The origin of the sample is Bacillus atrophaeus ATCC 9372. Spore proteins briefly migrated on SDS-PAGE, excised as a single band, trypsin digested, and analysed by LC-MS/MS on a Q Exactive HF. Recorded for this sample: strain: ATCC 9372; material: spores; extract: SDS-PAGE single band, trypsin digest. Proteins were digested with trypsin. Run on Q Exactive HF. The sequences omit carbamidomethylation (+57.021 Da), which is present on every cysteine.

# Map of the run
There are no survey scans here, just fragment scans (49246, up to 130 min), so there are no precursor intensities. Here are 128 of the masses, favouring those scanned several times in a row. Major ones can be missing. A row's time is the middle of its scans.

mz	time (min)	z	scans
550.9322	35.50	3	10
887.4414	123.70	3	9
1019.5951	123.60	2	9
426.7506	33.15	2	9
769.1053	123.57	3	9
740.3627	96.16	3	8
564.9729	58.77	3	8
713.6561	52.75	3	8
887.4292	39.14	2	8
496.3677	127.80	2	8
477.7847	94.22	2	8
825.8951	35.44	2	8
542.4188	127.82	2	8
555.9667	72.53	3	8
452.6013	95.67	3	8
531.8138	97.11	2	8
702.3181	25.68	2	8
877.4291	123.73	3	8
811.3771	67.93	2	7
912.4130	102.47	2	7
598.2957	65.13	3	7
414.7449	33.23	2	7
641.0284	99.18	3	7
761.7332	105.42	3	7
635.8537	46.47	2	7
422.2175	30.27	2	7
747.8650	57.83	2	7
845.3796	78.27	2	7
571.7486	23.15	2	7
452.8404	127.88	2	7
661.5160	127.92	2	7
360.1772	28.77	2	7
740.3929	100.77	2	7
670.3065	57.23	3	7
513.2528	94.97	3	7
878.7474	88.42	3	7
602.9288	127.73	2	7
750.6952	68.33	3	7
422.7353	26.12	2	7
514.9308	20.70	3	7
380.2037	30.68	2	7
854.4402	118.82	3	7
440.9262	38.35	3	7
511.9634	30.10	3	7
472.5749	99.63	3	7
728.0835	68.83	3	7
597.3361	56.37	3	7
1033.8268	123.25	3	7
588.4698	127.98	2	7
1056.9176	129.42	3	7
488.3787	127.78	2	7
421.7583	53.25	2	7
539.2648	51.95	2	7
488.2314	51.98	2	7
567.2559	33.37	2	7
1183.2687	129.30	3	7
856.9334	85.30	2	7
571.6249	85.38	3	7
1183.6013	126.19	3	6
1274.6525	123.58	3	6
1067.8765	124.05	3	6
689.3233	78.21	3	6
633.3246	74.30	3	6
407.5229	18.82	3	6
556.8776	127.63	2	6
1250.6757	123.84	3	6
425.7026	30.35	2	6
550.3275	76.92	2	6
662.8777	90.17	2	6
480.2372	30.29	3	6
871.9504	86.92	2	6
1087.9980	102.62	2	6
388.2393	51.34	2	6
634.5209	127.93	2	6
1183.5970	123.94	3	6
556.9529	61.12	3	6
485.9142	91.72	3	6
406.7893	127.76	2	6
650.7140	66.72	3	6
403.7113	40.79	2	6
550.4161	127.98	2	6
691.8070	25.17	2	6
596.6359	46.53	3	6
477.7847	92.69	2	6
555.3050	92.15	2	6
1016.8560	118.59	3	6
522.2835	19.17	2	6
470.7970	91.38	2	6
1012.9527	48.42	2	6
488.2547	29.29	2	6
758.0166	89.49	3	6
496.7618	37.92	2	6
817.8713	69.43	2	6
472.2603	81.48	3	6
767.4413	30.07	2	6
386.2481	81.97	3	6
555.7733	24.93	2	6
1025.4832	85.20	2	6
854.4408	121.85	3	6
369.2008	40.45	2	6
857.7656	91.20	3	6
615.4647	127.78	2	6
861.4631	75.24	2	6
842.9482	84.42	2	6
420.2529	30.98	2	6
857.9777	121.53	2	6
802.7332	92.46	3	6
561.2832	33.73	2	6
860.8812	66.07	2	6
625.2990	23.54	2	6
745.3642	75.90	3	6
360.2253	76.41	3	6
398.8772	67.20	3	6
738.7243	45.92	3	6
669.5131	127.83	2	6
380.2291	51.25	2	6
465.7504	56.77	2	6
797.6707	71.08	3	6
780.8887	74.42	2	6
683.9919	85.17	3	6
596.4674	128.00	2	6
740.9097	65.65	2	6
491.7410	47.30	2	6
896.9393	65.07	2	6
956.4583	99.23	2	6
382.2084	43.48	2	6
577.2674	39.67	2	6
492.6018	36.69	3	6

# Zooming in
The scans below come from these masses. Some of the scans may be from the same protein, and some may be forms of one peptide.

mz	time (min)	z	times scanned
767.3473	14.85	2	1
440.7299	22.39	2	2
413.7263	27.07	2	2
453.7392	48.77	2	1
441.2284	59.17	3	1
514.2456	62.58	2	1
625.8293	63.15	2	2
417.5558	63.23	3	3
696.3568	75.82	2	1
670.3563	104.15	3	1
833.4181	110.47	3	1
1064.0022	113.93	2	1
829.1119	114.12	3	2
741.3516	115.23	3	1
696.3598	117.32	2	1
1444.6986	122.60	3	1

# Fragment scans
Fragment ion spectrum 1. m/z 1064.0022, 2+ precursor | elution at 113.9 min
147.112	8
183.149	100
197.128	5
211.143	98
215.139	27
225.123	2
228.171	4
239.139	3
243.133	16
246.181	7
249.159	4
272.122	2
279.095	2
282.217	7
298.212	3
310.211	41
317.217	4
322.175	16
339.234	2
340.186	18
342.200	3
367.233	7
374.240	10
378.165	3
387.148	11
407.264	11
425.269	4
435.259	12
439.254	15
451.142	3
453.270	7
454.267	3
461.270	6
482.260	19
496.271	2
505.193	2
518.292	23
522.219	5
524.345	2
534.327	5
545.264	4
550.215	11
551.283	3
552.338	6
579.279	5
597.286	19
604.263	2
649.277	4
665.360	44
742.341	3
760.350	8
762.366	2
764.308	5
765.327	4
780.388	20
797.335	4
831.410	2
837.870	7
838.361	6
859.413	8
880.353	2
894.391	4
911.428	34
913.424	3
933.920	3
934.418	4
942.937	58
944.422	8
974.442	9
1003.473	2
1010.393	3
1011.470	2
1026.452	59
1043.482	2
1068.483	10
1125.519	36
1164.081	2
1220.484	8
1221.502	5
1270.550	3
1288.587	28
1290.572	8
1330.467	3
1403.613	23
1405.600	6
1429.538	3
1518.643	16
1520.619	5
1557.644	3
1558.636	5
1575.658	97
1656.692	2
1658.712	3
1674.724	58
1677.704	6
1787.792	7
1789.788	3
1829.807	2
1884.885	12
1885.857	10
Fragment ions: 147.112 [y1], 183.149 [internal IP-CO], 211.143 [internal IP], 215.139 [a2], 225.123 [b2-H2O], 228.171 [y2-H2O], 243.133 [b2], 246.181 [y2], 272.122 [internal VGD], 279.095 [internal DY], 310.211 [internal PIV], 317.217 [y3], 322.175 [b3-H2O], 340.186 [b3], 367.233 [internal PIVG], 374.240 [y4], 378.165 [internal DYV], 387.148 [internal VGDD], 435.259 [b4-H2O], 451.142 [internal GDDY], 453.270 [b4], 461.270 [y5], 482.260 [internal PIVGD], 518.292 [y6], 524.345 [a5], 534.327 [b5-H2O], 552.338 [b5], 597.286 [internal PIVGDD], 665.360 [y7], 780.388 [y8], 837.870 [y16^2+], 911.428 [y9], 934.418 [y18-NH3^2+], 942.937 [y18^2+], 1026.452 [y10], 1125.519 [y11], 1288.587 [y12], 1403.613 [y13], 1518.643 [y14], 1557.644 [y15-H2O], 1558.636 [y15-NH3], 1575.658 [y15], 1674.724 [y16]
Rank 1: EIPIVGDDYVDMDFGSGAVK (confidence 99%)
Source protein: Valine--tRNA ligase (valS, A0ABN3ZE92)

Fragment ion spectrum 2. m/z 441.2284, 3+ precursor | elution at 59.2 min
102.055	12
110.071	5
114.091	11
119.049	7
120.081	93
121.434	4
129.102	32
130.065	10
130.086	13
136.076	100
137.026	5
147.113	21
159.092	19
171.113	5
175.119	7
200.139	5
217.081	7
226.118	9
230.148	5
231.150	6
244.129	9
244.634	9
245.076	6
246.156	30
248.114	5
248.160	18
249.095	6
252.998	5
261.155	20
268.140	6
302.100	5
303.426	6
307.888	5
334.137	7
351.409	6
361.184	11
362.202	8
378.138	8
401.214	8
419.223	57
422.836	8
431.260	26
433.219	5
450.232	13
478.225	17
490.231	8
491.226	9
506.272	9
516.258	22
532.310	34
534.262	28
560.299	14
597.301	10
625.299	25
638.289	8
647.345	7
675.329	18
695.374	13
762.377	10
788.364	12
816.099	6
Fragment ions: 102.055 [a1], 120.081 [immonium F], 129.102 [y1-H2O], 130.086 [y1-NH3], 147.113 [y1], 244.129 [y2-NH3], 261.155 [y2], 268.140 [b2-H2O], 431.260 [y4], 433.219 [b3], 506.272 [a4], 516.258 [b4-H2O], 534.262 [b4], 560.299 [y5], 647.345 [b5], 675.329 [y6], 762.377 [b6]
Rank 1: ERFTLDEGLNK (confidence 99%)
Source protein: Valine--tRNA ligase (valS, A0ABN3ZE92)

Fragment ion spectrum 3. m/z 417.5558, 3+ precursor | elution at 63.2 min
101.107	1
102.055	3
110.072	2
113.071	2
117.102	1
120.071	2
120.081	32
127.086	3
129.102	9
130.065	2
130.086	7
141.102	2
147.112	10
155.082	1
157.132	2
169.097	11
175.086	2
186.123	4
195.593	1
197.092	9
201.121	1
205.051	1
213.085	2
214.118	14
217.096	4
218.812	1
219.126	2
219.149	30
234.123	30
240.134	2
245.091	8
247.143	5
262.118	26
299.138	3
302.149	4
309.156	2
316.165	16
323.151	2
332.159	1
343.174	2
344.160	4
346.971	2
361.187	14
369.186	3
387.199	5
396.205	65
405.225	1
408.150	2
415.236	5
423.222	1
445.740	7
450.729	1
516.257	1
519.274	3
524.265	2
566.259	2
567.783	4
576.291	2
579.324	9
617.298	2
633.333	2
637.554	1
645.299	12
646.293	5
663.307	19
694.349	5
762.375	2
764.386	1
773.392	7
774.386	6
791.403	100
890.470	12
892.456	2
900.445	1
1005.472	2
Fragment ions: 101.107 [immonium K], 102.055 [immonium E], 120.081 [immonium F], 129.102 [y1-H2O], 130.086 [y1-NH3], 147.112 [y1], 186.123 [a2], 197.092 [b2-NH3], 213.085 [internal PD], 214.118 [b2], 219.149 [internal FV-CO], 234.123 [internal NF-CO], 247.143 [internal FV], 262.118 [internal NF], 343.174 [b3-H2O], 344.160 [b3-NH3], 361.187 [b3], 369.186 [internal PDR], 387.199 [y6-H2O^2+], 396.205 [y6^2+], 423.222 [y3], 445.740 [y7^2+], 516.257 [internal PDRF], 519.274 [y8^2+], 567.783 [y9-NH3^2+], 576.291 [y9^2+], 579.324 [y4], 645.299 [internal PDRFE], 694.349 [y5], 773.392 [y6-H2O], 791.403 [y6], 890.470 [y7]
Rank 1: VNFVPDRFEK (confidence 99%)
Source protein: Valine--tRNA ligase (valS, A0ABN3ZE92)

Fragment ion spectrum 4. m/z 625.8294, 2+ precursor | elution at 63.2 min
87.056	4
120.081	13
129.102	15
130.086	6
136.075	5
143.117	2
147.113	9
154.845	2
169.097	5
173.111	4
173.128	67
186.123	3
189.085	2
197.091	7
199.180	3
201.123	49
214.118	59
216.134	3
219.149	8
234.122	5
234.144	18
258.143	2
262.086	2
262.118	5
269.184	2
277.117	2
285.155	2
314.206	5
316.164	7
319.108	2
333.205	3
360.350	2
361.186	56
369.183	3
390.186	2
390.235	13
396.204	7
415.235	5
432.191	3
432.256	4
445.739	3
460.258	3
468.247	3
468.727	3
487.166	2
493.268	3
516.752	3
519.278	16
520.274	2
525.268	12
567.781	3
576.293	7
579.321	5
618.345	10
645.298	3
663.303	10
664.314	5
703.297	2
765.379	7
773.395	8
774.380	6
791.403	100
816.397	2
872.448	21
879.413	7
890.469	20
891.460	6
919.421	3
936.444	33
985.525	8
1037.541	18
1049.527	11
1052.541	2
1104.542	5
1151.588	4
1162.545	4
The same neutral mass as scan 3, in a different charge state and at about the same time. Recurring here: scan 3's y1, y4, y6, y6^2+, y7, y7^2+, y8^2+ and y9^2+.
Fragment ions: 87.056 [immonium N], 120.081 [immonium F], 129.102 [y1-H2O], 130.086 [y1-NH3], 147.113 [y1], 186.123 [a2], 197.091 [b2-NH3], 214.118 [b2], 234.122 [internal NF-CO], 258.143 [y2-H2O], 262.118 [internal NF], 277.117 [internal FE], 361.186 [b3], 396.204 [y6^2+], 432.256 [a4], 445.739 [y7^2+], 460.258 [b4], 519.278 [y8^2+], 567.781 [y9-NH3^2+], 576.293 [y9^2+], 579.321 [y4], 645.298 [internal PDRFE], 773.395 [y6-H2O], 774.380 [y6-NH3], 791.403 [y6], 872.448 [y7-H2O], 890.469 [y7], 1037.541 [y8], 1104.542 [b9], 1151.588 [y9]
Rank 1: VNFVPDRFEK (confidence 99%)
Source protein: Valine--tRNA ligase (valS, A0ABN3ZE92)
Likely also present: SLLGNM(ox)VEGVSK, 2+, precursor 625.33. Ions: 201.123 [b2], 234.144 [y2], 314.206 [b3], 390.235 [y4], 618.345 [y6], 765.379 [y7], 936.444 [y9], 1049.527 [y10]

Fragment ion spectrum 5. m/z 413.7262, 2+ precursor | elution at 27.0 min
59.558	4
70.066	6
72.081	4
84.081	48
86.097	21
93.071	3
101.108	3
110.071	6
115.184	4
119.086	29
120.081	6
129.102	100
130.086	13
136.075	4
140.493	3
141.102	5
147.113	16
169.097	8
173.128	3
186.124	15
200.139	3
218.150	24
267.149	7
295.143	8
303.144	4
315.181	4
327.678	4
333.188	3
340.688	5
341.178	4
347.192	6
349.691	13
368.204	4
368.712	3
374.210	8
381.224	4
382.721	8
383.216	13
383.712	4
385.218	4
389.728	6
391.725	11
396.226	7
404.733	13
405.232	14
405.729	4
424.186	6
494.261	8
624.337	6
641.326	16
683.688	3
Fragment ions: 84.081 [immonium K-NH3], 101.108 [immonium K], 120.081 [immonium F], 129.102 [y1-H2O], 130.086 [y1-NH3], 147.113 [y1], 169.097 [b2-NH3], 186.124 [b2], 200.139 [y2-H2O], 218.150 [y2], 315.181 [b3-H2O], 333.188 [b3], 347.192 [y3], 385.218 [y6^2+], 424.186 [internal FFE], 494.261 [y4], 641.326 [y5]
Rank 1: GKFFEAK (confidence 99%)
Source protein: Valine--tRNA ligase (valS, A0ABN3ZE92)

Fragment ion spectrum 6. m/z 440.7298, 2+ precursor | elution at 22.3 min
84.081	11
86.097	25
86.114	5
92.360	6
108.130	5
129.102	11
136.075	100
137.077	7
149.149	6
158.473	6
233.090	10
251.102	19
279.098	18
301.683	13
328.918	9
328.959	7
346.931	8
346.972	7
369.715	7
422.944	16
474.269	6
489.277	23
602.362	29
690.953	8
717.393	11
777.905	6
Fragment ions: 84.081 [immonium K-NH3], 86.097 [immonium L/I], 129.102 [y1-H2O], 136.075 [immonium Y], 137.077 [immonium Y M+1], 251.102 [a2], 279.098 [b2], 301.683 [y5^2+], 489.277 [y4], 602.362 [y5], 717.393 [y6]
Rank 1: YDLGREK (confidence 98%)
Source protein: Valine--tRNA ligase (valS, A0ABN3ZE92)

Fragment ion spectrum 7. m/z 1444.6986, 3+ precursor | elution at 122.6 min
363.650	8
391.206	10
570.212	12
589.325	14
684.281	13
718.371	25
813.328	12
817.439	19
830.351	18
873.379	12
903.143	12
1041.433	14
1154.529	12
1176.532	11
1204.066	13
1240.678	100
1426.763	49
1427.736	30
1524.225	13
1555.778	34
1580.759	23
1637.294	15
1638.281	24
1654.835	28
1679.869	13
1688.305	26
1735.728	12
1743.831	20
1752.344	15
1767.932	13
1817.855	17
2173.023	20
Fragment ions: 570.212 [b6-H2O], 589.325 [y5], 684.281 [b7-NH3], 718.371 [y6], 813.328 [b8-NH3], 817.439 [y7], 830.351 [b8], 1041.433 [b10-H2O], 1154.529 [b11-H2O], 1204.066 [y21^2+], 1240.678 [y11], 1426.763 [y13], 1555.778 [y14], 1580.759 [y27^2+], 1637.294 [y28^2+], 1654.835 [y15], 1767.932 [y16]
Rank 1: AGQTDDLEQTINYAELYHVCQDIVEGEPVNLVETLAER (confidence 90%)
Source protein: 7,8-dihydroneopterin aldolase (BATR1942_19000, A0ABN3ZGK9)

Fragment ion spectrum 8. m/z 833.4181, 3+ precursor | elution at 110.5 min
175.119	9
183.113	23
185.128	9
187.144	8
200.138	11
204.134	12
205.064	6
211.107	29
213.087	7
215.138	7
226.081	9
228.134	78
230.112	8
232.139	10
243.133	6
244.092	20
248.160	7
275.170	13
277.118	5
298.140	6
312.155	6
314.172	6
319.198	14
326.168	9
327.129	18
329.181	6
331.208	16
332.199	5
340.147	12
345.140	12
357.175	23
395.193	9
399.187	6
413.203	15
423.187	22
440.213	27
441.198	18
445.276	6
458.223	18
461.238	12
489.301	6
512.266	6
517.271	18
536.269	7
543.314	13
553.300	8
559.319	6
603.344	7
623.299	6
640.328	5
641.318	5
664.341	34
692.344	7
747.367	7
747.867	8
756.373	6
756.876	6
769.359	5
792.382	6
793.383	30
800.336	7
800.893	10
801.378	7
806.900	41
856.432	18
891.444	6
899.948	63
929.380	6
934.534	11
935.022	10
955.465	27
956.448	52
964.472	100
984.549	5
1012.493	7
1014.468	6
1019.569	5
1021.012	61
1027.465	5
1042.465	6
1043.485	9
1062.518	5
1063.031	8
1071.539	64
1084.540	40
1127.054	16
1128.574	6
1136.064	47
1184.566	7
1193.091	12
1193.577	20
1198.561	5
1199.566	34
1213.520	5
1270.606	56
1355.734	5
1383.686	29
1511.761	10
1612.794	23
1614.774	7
Fragment ions: 175.119 [y1], 185.128 [internal LA], 187.144 [internal TI-CO], 200.138 [a2], 211.107 [b2-NH3], 215.138 [internal TI], 226.081 [internal NE-H2O], 228.134 [b2], 230.112 [internal TQ], 232.139 [y2], 243.133 [internal IE], 244.092 [internal NE], 277.118 [internal EF], 327.129 [internal NET-H2O], 329.181 [a3], 331.208 [y3], 340.147 [b3-NH3], 345.140 [internal NET], 357.175 [b3], 440.213 [b4-H2O], 441.198 [b4-NH3], 458.223 [b4], 517.271 [y5], 553.300 [b5-H2O], 664.341 [y6], 692.344 [y12^2+], 747.367 [y13-H2O^2+], 747.867 [y13-NH3^2+], 756.373 [y13^2+], 756.876 [y13^2+ M+1], 793.383 [y7], 806.900 [y14^2+], 856.432 [y15^2+], 891.444 [y16-NH3^2+], 899.948 [y16^2+], 955.465 [y17-H2O^2+], 956.448 [y8], 964.472 [y17^2+], 1012.493 [y18-NH3^2+], 1021.012 [y18^2+], 1063.031 [y19-NH3^2+], 1071.539 [y19^2+], 1084.540 [y9], 1127.054 [y20-H2O^2+], 1136.064 [y20^2+], 1184.566 [y21-NH3^2+], 1193.091 [y21^2+], 1199.566 [y10], 1270.606 [y11], 1383.686 [y12], 1511.761 [y13], 1612.794 [y14]
Rank 1: LNETIESVTQLADKYEFGEVGR (confidence 99%)
Source protein: Valine--tRNA ligase (valS, A0ABN3ZE92)

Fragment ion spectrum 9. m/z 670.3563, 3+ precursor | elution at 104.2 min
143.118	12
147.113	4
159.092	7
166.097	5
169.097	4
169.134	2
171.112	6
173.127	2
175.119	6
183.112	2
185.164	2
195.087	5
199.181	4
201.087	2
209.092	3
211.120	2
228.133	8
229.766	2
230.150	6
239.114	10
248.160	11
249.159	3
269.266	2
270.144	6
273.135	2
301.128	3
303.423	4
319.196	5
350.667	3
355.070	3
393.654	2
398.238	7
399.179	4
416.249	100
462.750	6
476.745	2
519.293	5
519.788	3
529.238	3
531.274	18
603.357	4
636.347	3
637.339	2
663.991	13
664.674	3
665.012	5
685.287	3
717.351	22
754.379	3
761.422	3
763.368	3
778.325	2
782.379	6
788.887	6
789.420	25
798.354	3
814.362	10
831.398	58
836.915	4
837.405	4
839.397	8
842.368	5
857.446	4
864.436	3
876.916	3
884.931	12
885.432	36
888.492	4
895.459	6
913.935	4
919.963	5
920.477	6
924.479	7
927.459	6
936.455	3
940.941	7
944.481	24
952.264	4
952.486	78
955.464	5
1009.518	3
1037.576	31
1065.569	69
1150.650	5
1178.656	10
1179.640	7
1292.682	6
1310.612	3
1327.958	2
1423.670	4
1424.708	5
Fragment ions: 143.118 [a2], 147.113 [y1], 159.092 [immonium W], 169.097 [internal PA], 171.112 [b2], 228.133 [internal IN], 230.150 [y2-H2O], 248.160 [y2], 270.144 [internal PAT], 273.135 [internal NW-CO], 301.128 [internal NW], 319.196 [y3], 350.667 [y6-NH3^2+], 398.238 [y4-H2O], 416.249 [y4], 476.745 [b8^2+], 529.238 [internal INWD], 531.274 [y5], 603.357 [b5], 664.674 [precursor-NH3^3+], 665.012 [precursor-NH3^3+ M+1], 717.351 [y6], 761.422 [a7], 788.887 [b13-NH3^2+], 789.420 [b7], 814.362 [y7-NH3], 831.398 [y7], 836.915 [b14-H2O^2+], 837.405 [b14-NH3^2+], 919.963 [y15^2+], 927.459 [y8-NH3], 944.481 [y8], 952.486 [b8], 1037.576 [a9], 1065.569 [b9], 1150.650 [a10], 1178.656 [b10], 1292.682 [b11]
Rank 1: GLIYRGEYIINWDPATK (confidence 99%)
Source protein: Valine--tRNA ligase (valS, A0ABN3ZE92)

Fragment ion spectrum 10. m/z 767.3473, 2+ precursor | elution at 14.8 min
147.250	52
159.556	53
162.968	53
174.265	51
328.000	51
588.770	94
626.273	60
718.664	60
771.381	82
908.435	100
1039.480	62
Fragment ions: 588.770 [y10^2+], 771.381 [y7], 908.435 [y8], 1039.480 [y9]
Rank 1: IEDHMHSVGHSER (confidence 90%)
Source protein: Valine--tRNA ligase (valS, A0ABN3ZE92)

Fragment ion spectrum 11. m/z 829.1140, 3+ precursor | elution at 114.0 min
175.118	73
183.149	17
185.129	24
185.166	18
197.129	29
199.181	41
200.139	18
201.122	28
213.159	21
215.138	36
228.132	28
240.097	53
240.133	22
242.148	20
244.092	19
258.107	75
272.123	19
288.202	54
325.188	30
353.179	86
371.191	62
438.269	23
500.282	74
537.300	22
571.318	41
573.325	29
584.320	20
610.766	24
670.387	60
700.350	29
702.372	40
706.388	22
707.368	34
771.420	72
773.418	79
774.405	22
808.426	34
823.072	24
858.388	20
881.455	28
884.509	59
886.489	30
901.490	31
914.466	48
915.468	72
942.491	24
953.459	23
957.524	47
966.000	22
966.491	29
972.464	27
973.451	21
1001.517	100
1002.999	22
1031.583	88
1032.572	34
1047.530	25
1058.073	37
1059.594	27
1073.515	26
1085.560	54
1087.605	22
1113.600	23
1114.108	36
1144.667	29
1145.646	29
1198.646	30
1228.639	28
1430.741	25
Fragment ions: 175.118 [y1], 240.097 [b2-H2O], 258.107 [b2], 272.123 [internal GVD], 353.179 [b3-H2O], 371.191 [b3], 500.282 [y4], 537.300 [b5-H2O], 670.387 [y6], 884.509 [y8], 901.490 [y16^2+], 966.000 [y17^2+], 1001.517 [y18^2+], 1031.583 [y9], 1058.073 [y19^2+], 1144.667 [y10]
Rank 1: EQLIAEGVDEEKIFLTGIPIDR (confidence 99%)
Source protein: YkoN (BATR1942_04400, A0ABN3Z743)

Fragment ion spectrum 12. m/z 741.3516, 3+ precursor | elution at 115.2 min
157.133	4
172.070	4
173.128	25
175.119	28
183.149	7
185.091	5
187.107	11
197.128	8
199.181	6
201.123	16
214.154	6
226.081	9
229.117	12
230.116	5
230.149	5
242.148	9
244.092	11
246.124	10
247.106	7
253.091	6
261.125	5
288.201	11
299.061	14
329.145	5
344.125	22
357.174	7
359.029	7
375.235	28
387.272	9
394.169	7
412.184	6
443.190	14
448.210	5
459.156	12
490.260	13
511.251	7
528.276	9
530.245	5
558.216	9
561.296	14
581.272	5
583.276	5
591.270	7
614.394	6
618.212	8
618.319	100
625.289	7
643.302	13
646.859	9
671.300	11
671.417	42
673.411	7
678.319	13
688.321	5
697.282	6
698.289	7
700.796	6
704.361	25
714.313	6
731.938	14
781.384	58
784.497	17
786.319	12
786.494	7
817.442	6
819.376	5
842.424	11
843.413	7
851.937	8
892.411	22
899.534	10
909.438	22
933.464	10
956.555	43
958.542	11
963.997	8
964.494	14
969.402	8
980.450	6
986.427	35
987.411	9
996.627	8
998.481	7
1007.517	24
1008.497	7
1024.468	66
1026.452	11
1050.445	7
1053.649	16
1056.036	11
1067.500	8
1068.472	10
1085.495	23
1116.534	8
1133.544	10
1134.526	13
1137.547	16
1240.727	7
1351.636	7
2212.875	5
Fragment ions: 172.070 [internal GN], 173.128 [a2], 175.119 [y1], 201.123 [b2], 229.117 [internal ID], 230.149 [a3], 244.092 [internal DQ], 288.201 [y2], 344.125 [internal DPM], 357.174 [internal IDQ], 375.235 [y3], 412.184 [b5-NH3], 459.156 [internal DPMD], 490.260 [y4], 511.251 [b6-NH3], 528.276 [b6], 561.296 [y5], 618.319 [y6], 625.289 [b7-H2O], 643.302 [b7], 671.300 [internal PMDVID], 781.384 [y7], 892.411 [y8-NH3], 909.438 [y8], 969.402 [b10-NH3], 986.427 [b10], 1024.468 [y9], 1068.472 [b11-NH3], 1085.495 [b11], 1137.547 [y10], 1351.636 [y12]
Rank 1: SLGNGVDPMDVIDQYGADSLR (confidence 99%)
Source protein: Valine--tRNA ligase (valS, A0ABN3ZE92)

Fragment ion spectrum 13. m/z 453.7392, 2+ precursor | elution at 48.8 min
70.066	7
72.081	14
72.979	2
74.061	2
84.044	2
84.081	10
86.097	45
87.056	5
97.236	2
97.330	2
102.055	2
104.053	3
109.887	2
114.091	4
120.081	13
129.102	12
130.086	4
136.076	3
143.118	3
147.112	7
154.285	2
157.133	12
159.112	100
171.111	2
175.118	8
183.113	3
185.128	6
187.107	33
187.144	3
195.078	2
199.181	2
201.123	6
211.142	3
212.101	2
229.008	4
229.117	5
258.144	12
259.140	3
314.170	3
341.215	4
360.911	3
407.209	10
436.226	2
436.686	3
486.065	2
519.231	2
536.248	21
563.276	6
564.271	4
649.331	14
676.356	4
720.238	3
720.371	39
Fragment ions: 72.081 [immonium V], 74.061 [immonium T], 84.044 [immonium E-H2O], 86.097 [immonium L/I], 102.055 [immonium E], 104.053 [immonium M], 143.118 [internal VA-CO], 157.133 [internal AI-CO], 159.112 [a2], 171.111 [internal VA], 175.118 [y1], 185.128 [internal AI], 187.107 [b2], 258.144 [b3], 259.140 [y2-NH3], 314.170 [internal AIE], 407.209 [y3], 536.248 [y4], 649.331 [y5], 720.371 [y6]
Rank 1: SVAIEMTR (confidence 99%)
Source protein: 7,8-dihydroneopterin aldolase (BATR1942_19000, A0ABN3ZGK9)

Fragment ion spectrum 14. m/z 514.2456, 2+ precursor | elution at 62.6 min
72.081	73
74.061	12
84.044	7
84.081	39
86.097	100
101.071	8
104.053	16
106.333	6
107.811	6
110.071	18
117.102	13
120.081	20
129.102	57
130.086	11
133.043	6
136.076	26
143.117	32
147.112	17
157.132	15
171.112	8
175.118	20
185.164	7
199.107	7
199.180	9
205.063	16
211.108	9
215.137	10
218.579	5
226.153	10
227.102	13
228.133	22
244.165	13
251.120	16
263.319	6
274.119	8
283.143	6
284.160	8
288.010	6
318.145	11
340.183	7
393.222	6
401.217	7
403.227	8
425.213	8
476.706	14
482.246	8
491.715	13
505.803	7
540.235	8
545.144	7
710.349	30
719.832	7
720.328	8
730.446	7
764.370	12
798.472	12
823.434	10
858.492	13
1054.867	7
Fragment ions: 86.097 [immonium L/I], 104.053 [immonium M], 136.076 [immonium Y], 175.118 [y1], 205.063 [b2], 228.133 [internal GLG], 318.145 [b3], 425.213 [y3], 482.246 [precursor-CH4SO^2+], 540.235 [y4], 710.349 [y6], 823.434 [y7]
Rank 1: M(ox)GLGLDYSR (confidence 95%)
Source protein: Valine--tRNA ligase (valS, A0ABN3ZE92)

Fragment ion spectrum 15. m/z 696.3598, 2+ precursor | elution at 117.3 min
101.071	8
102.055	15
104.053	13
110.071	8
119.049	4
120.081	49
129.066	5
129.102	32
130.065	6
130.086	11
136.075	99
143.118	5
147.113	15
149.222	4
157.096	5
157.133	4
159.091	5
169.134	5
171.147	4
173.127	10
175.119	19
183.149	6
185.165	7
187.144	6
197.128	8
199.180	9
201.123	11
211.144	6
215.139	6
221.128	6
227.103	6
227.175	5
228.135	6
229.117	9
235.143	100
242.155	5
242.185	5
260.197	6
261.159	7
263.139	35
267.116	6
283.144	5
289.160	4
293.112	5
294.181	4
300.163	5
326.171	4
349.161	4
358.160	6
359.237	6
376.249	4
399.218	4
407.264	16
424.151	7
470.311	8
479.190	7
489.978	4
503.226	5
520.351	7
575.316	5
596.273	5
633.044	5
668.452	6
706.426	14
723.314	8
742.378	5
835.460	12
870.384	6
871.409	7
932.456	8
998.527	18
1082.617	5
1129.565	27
Fragment ions: 102.055 [immonium E], 104.053 [immonium M], 120.081 [immonium F], 129.102 [y1-H2O], 130.086 [y1-NH3], 136.075 [immonium Y], 147.113 [y1], 159.091 [immonium W], 235.143 [a2], 242.185 [y2-H2O], 260.197 [y2], 261.159 [internal LF], 263.139 [b2], 293.112 [internal YE], 407.264 [y3], 424.151 [internal MYE], 479.190 [internal YEW], 520.351 [y4], 706.426 [y5], 835.460 [y6], 998.527 [y7], 1129.565 [y8]
Rank 1: YVMYEWLFLK (confidence 99%)
Source protein: YkoN (BATR1942_04400, A0ABN3Z743)

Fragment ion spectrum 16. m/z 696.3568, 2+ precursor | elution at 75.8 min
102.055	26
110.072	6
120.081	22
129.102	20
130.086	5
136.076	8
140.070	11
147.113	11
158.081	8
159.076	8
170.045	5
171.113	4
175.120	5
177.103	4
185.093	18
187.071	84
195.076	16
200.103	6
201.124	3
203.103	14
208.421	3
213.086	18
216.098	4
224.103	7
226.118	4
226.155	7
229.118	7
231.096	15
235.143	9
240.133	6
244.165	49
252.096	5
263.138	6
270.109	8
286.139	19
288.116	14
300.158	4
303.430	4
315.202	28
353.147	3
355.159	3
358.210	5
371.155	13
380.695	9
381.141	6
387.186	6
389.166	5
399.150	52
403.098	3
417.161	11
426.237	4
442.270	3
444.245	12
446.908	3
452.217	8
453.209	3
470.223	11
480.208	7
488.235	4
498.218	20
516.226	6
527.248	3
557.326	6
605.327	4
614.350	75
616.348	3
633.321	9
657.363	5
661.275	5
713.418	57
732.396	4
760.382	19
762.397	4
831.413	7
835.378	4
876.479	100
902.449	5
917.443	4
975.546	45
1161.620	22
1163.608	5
Fragment ions: 102.055 [a1], 129.102 [y1-H2O], 130.086 [y1-NH3], 136.076 [immonium Y], 147.113 [y1], 159.076 [internal TG], 171.113 [internal GL], 187.071 [internal GE], 201.124 [internal EV-CO], 203.103 [a2], 213.086 [b2-H2O], 226.155 [y2-H2O], 229.118 [internal EV], 231.096 [b2], 235.143 [internal VY-CO], 244.165 [y2], 263.138 [internal VY], 270.109 [b3-H2O], 286.139 [internal GEV], 288.116 [b3], 315.202 [y3], 387.186 [internal TGEV], 389.166 [a4], 399.150 [b4-H2O], 417.161 [b4], 426.237 [y4-H2O], 444.245 [y4], 488.235 [a5], 498.218 [b5-H2O], 516.226 [b5], 557.326 [y5], 614.350 [y6], 661.275 [b6-H2O], 713.418 [y7], 835.378 [b8], 876.479 [y8], 975.546 [y9], 1161.620 [y11]
Rank 1: ETGEVYVGLEAPK (confidence 99%)
Source protein: Valine--tRNA ligase (valS, A0ABN3ZE92)

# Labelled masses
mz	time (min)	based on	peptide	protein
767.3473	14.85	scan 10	IEDHMHSVGHSER	valS
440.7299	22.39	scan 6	YDLGREK	valS
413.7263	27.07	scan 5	GKFFEAK	valS
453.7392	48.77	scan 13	SVAIEMTR	7,8-dihydroneopterin aldolase (A0ABN3ZGK9)
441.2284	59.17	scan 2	ERFTLDEGLNK	valS
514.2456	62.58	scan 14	M(ox)GLGLDYSR	valS
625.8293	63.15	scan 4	VNFVPDRFEK	valS
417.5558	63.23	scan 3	VNFVPDRFEK	valS
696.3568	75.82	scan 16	ETGEVYVGLEAPK	valS
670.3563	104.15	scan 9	GLIYRGEYIINWDPATK	valS
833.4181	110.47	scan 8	LNETIESVTQLADKYEFGEVGR	valS
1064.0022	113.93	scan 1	EIPIVGDDYVDMDFGSGAVK	valS
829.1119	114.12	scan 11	EQLIAEGVDEEKIFLTGIPIDR	YkoN (A0ABN3Z743)
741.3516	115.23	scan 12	SLGNGVDPMDVIDQYGADSLR	valS
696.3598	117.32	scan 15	YVMYEWLFLK	YkoN (A0ABN3Z743)
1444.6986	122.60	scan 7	AGQTDDLEQTINYAELYHVCQDIVEGEPVNLVETLAER	7,8-dihydroneopterin aldolase (A0ABN3ZGK9)

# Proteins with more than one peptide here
- Scans 1, 2, 3, 4, 5, 6, 8, 9, 10, 12, 14 and 16: 11 peptides of Valine--tRNA ligase (valS, A0ABN3ZE92). These scans cover residues 28-34, 109-115, 138-157, 170-186, 258-277, 339-351, 385-394, 425-437, 529-549 and 615-636 of its 880 residues.
- Scans 7 and 13: 2 peptides of 7,8-dihydroneopterin aldolase (BATR1942_19000, A0ABN3ZGK9). These scans cover residues 41-78 and 110-117 of its 120 residues.
- Scans 11 and 15: 2 peptides of YkoN (BATR1942_04400, A0ABN3Z743). These scans cover residues 84-93 and 160-181 of its 367 residues.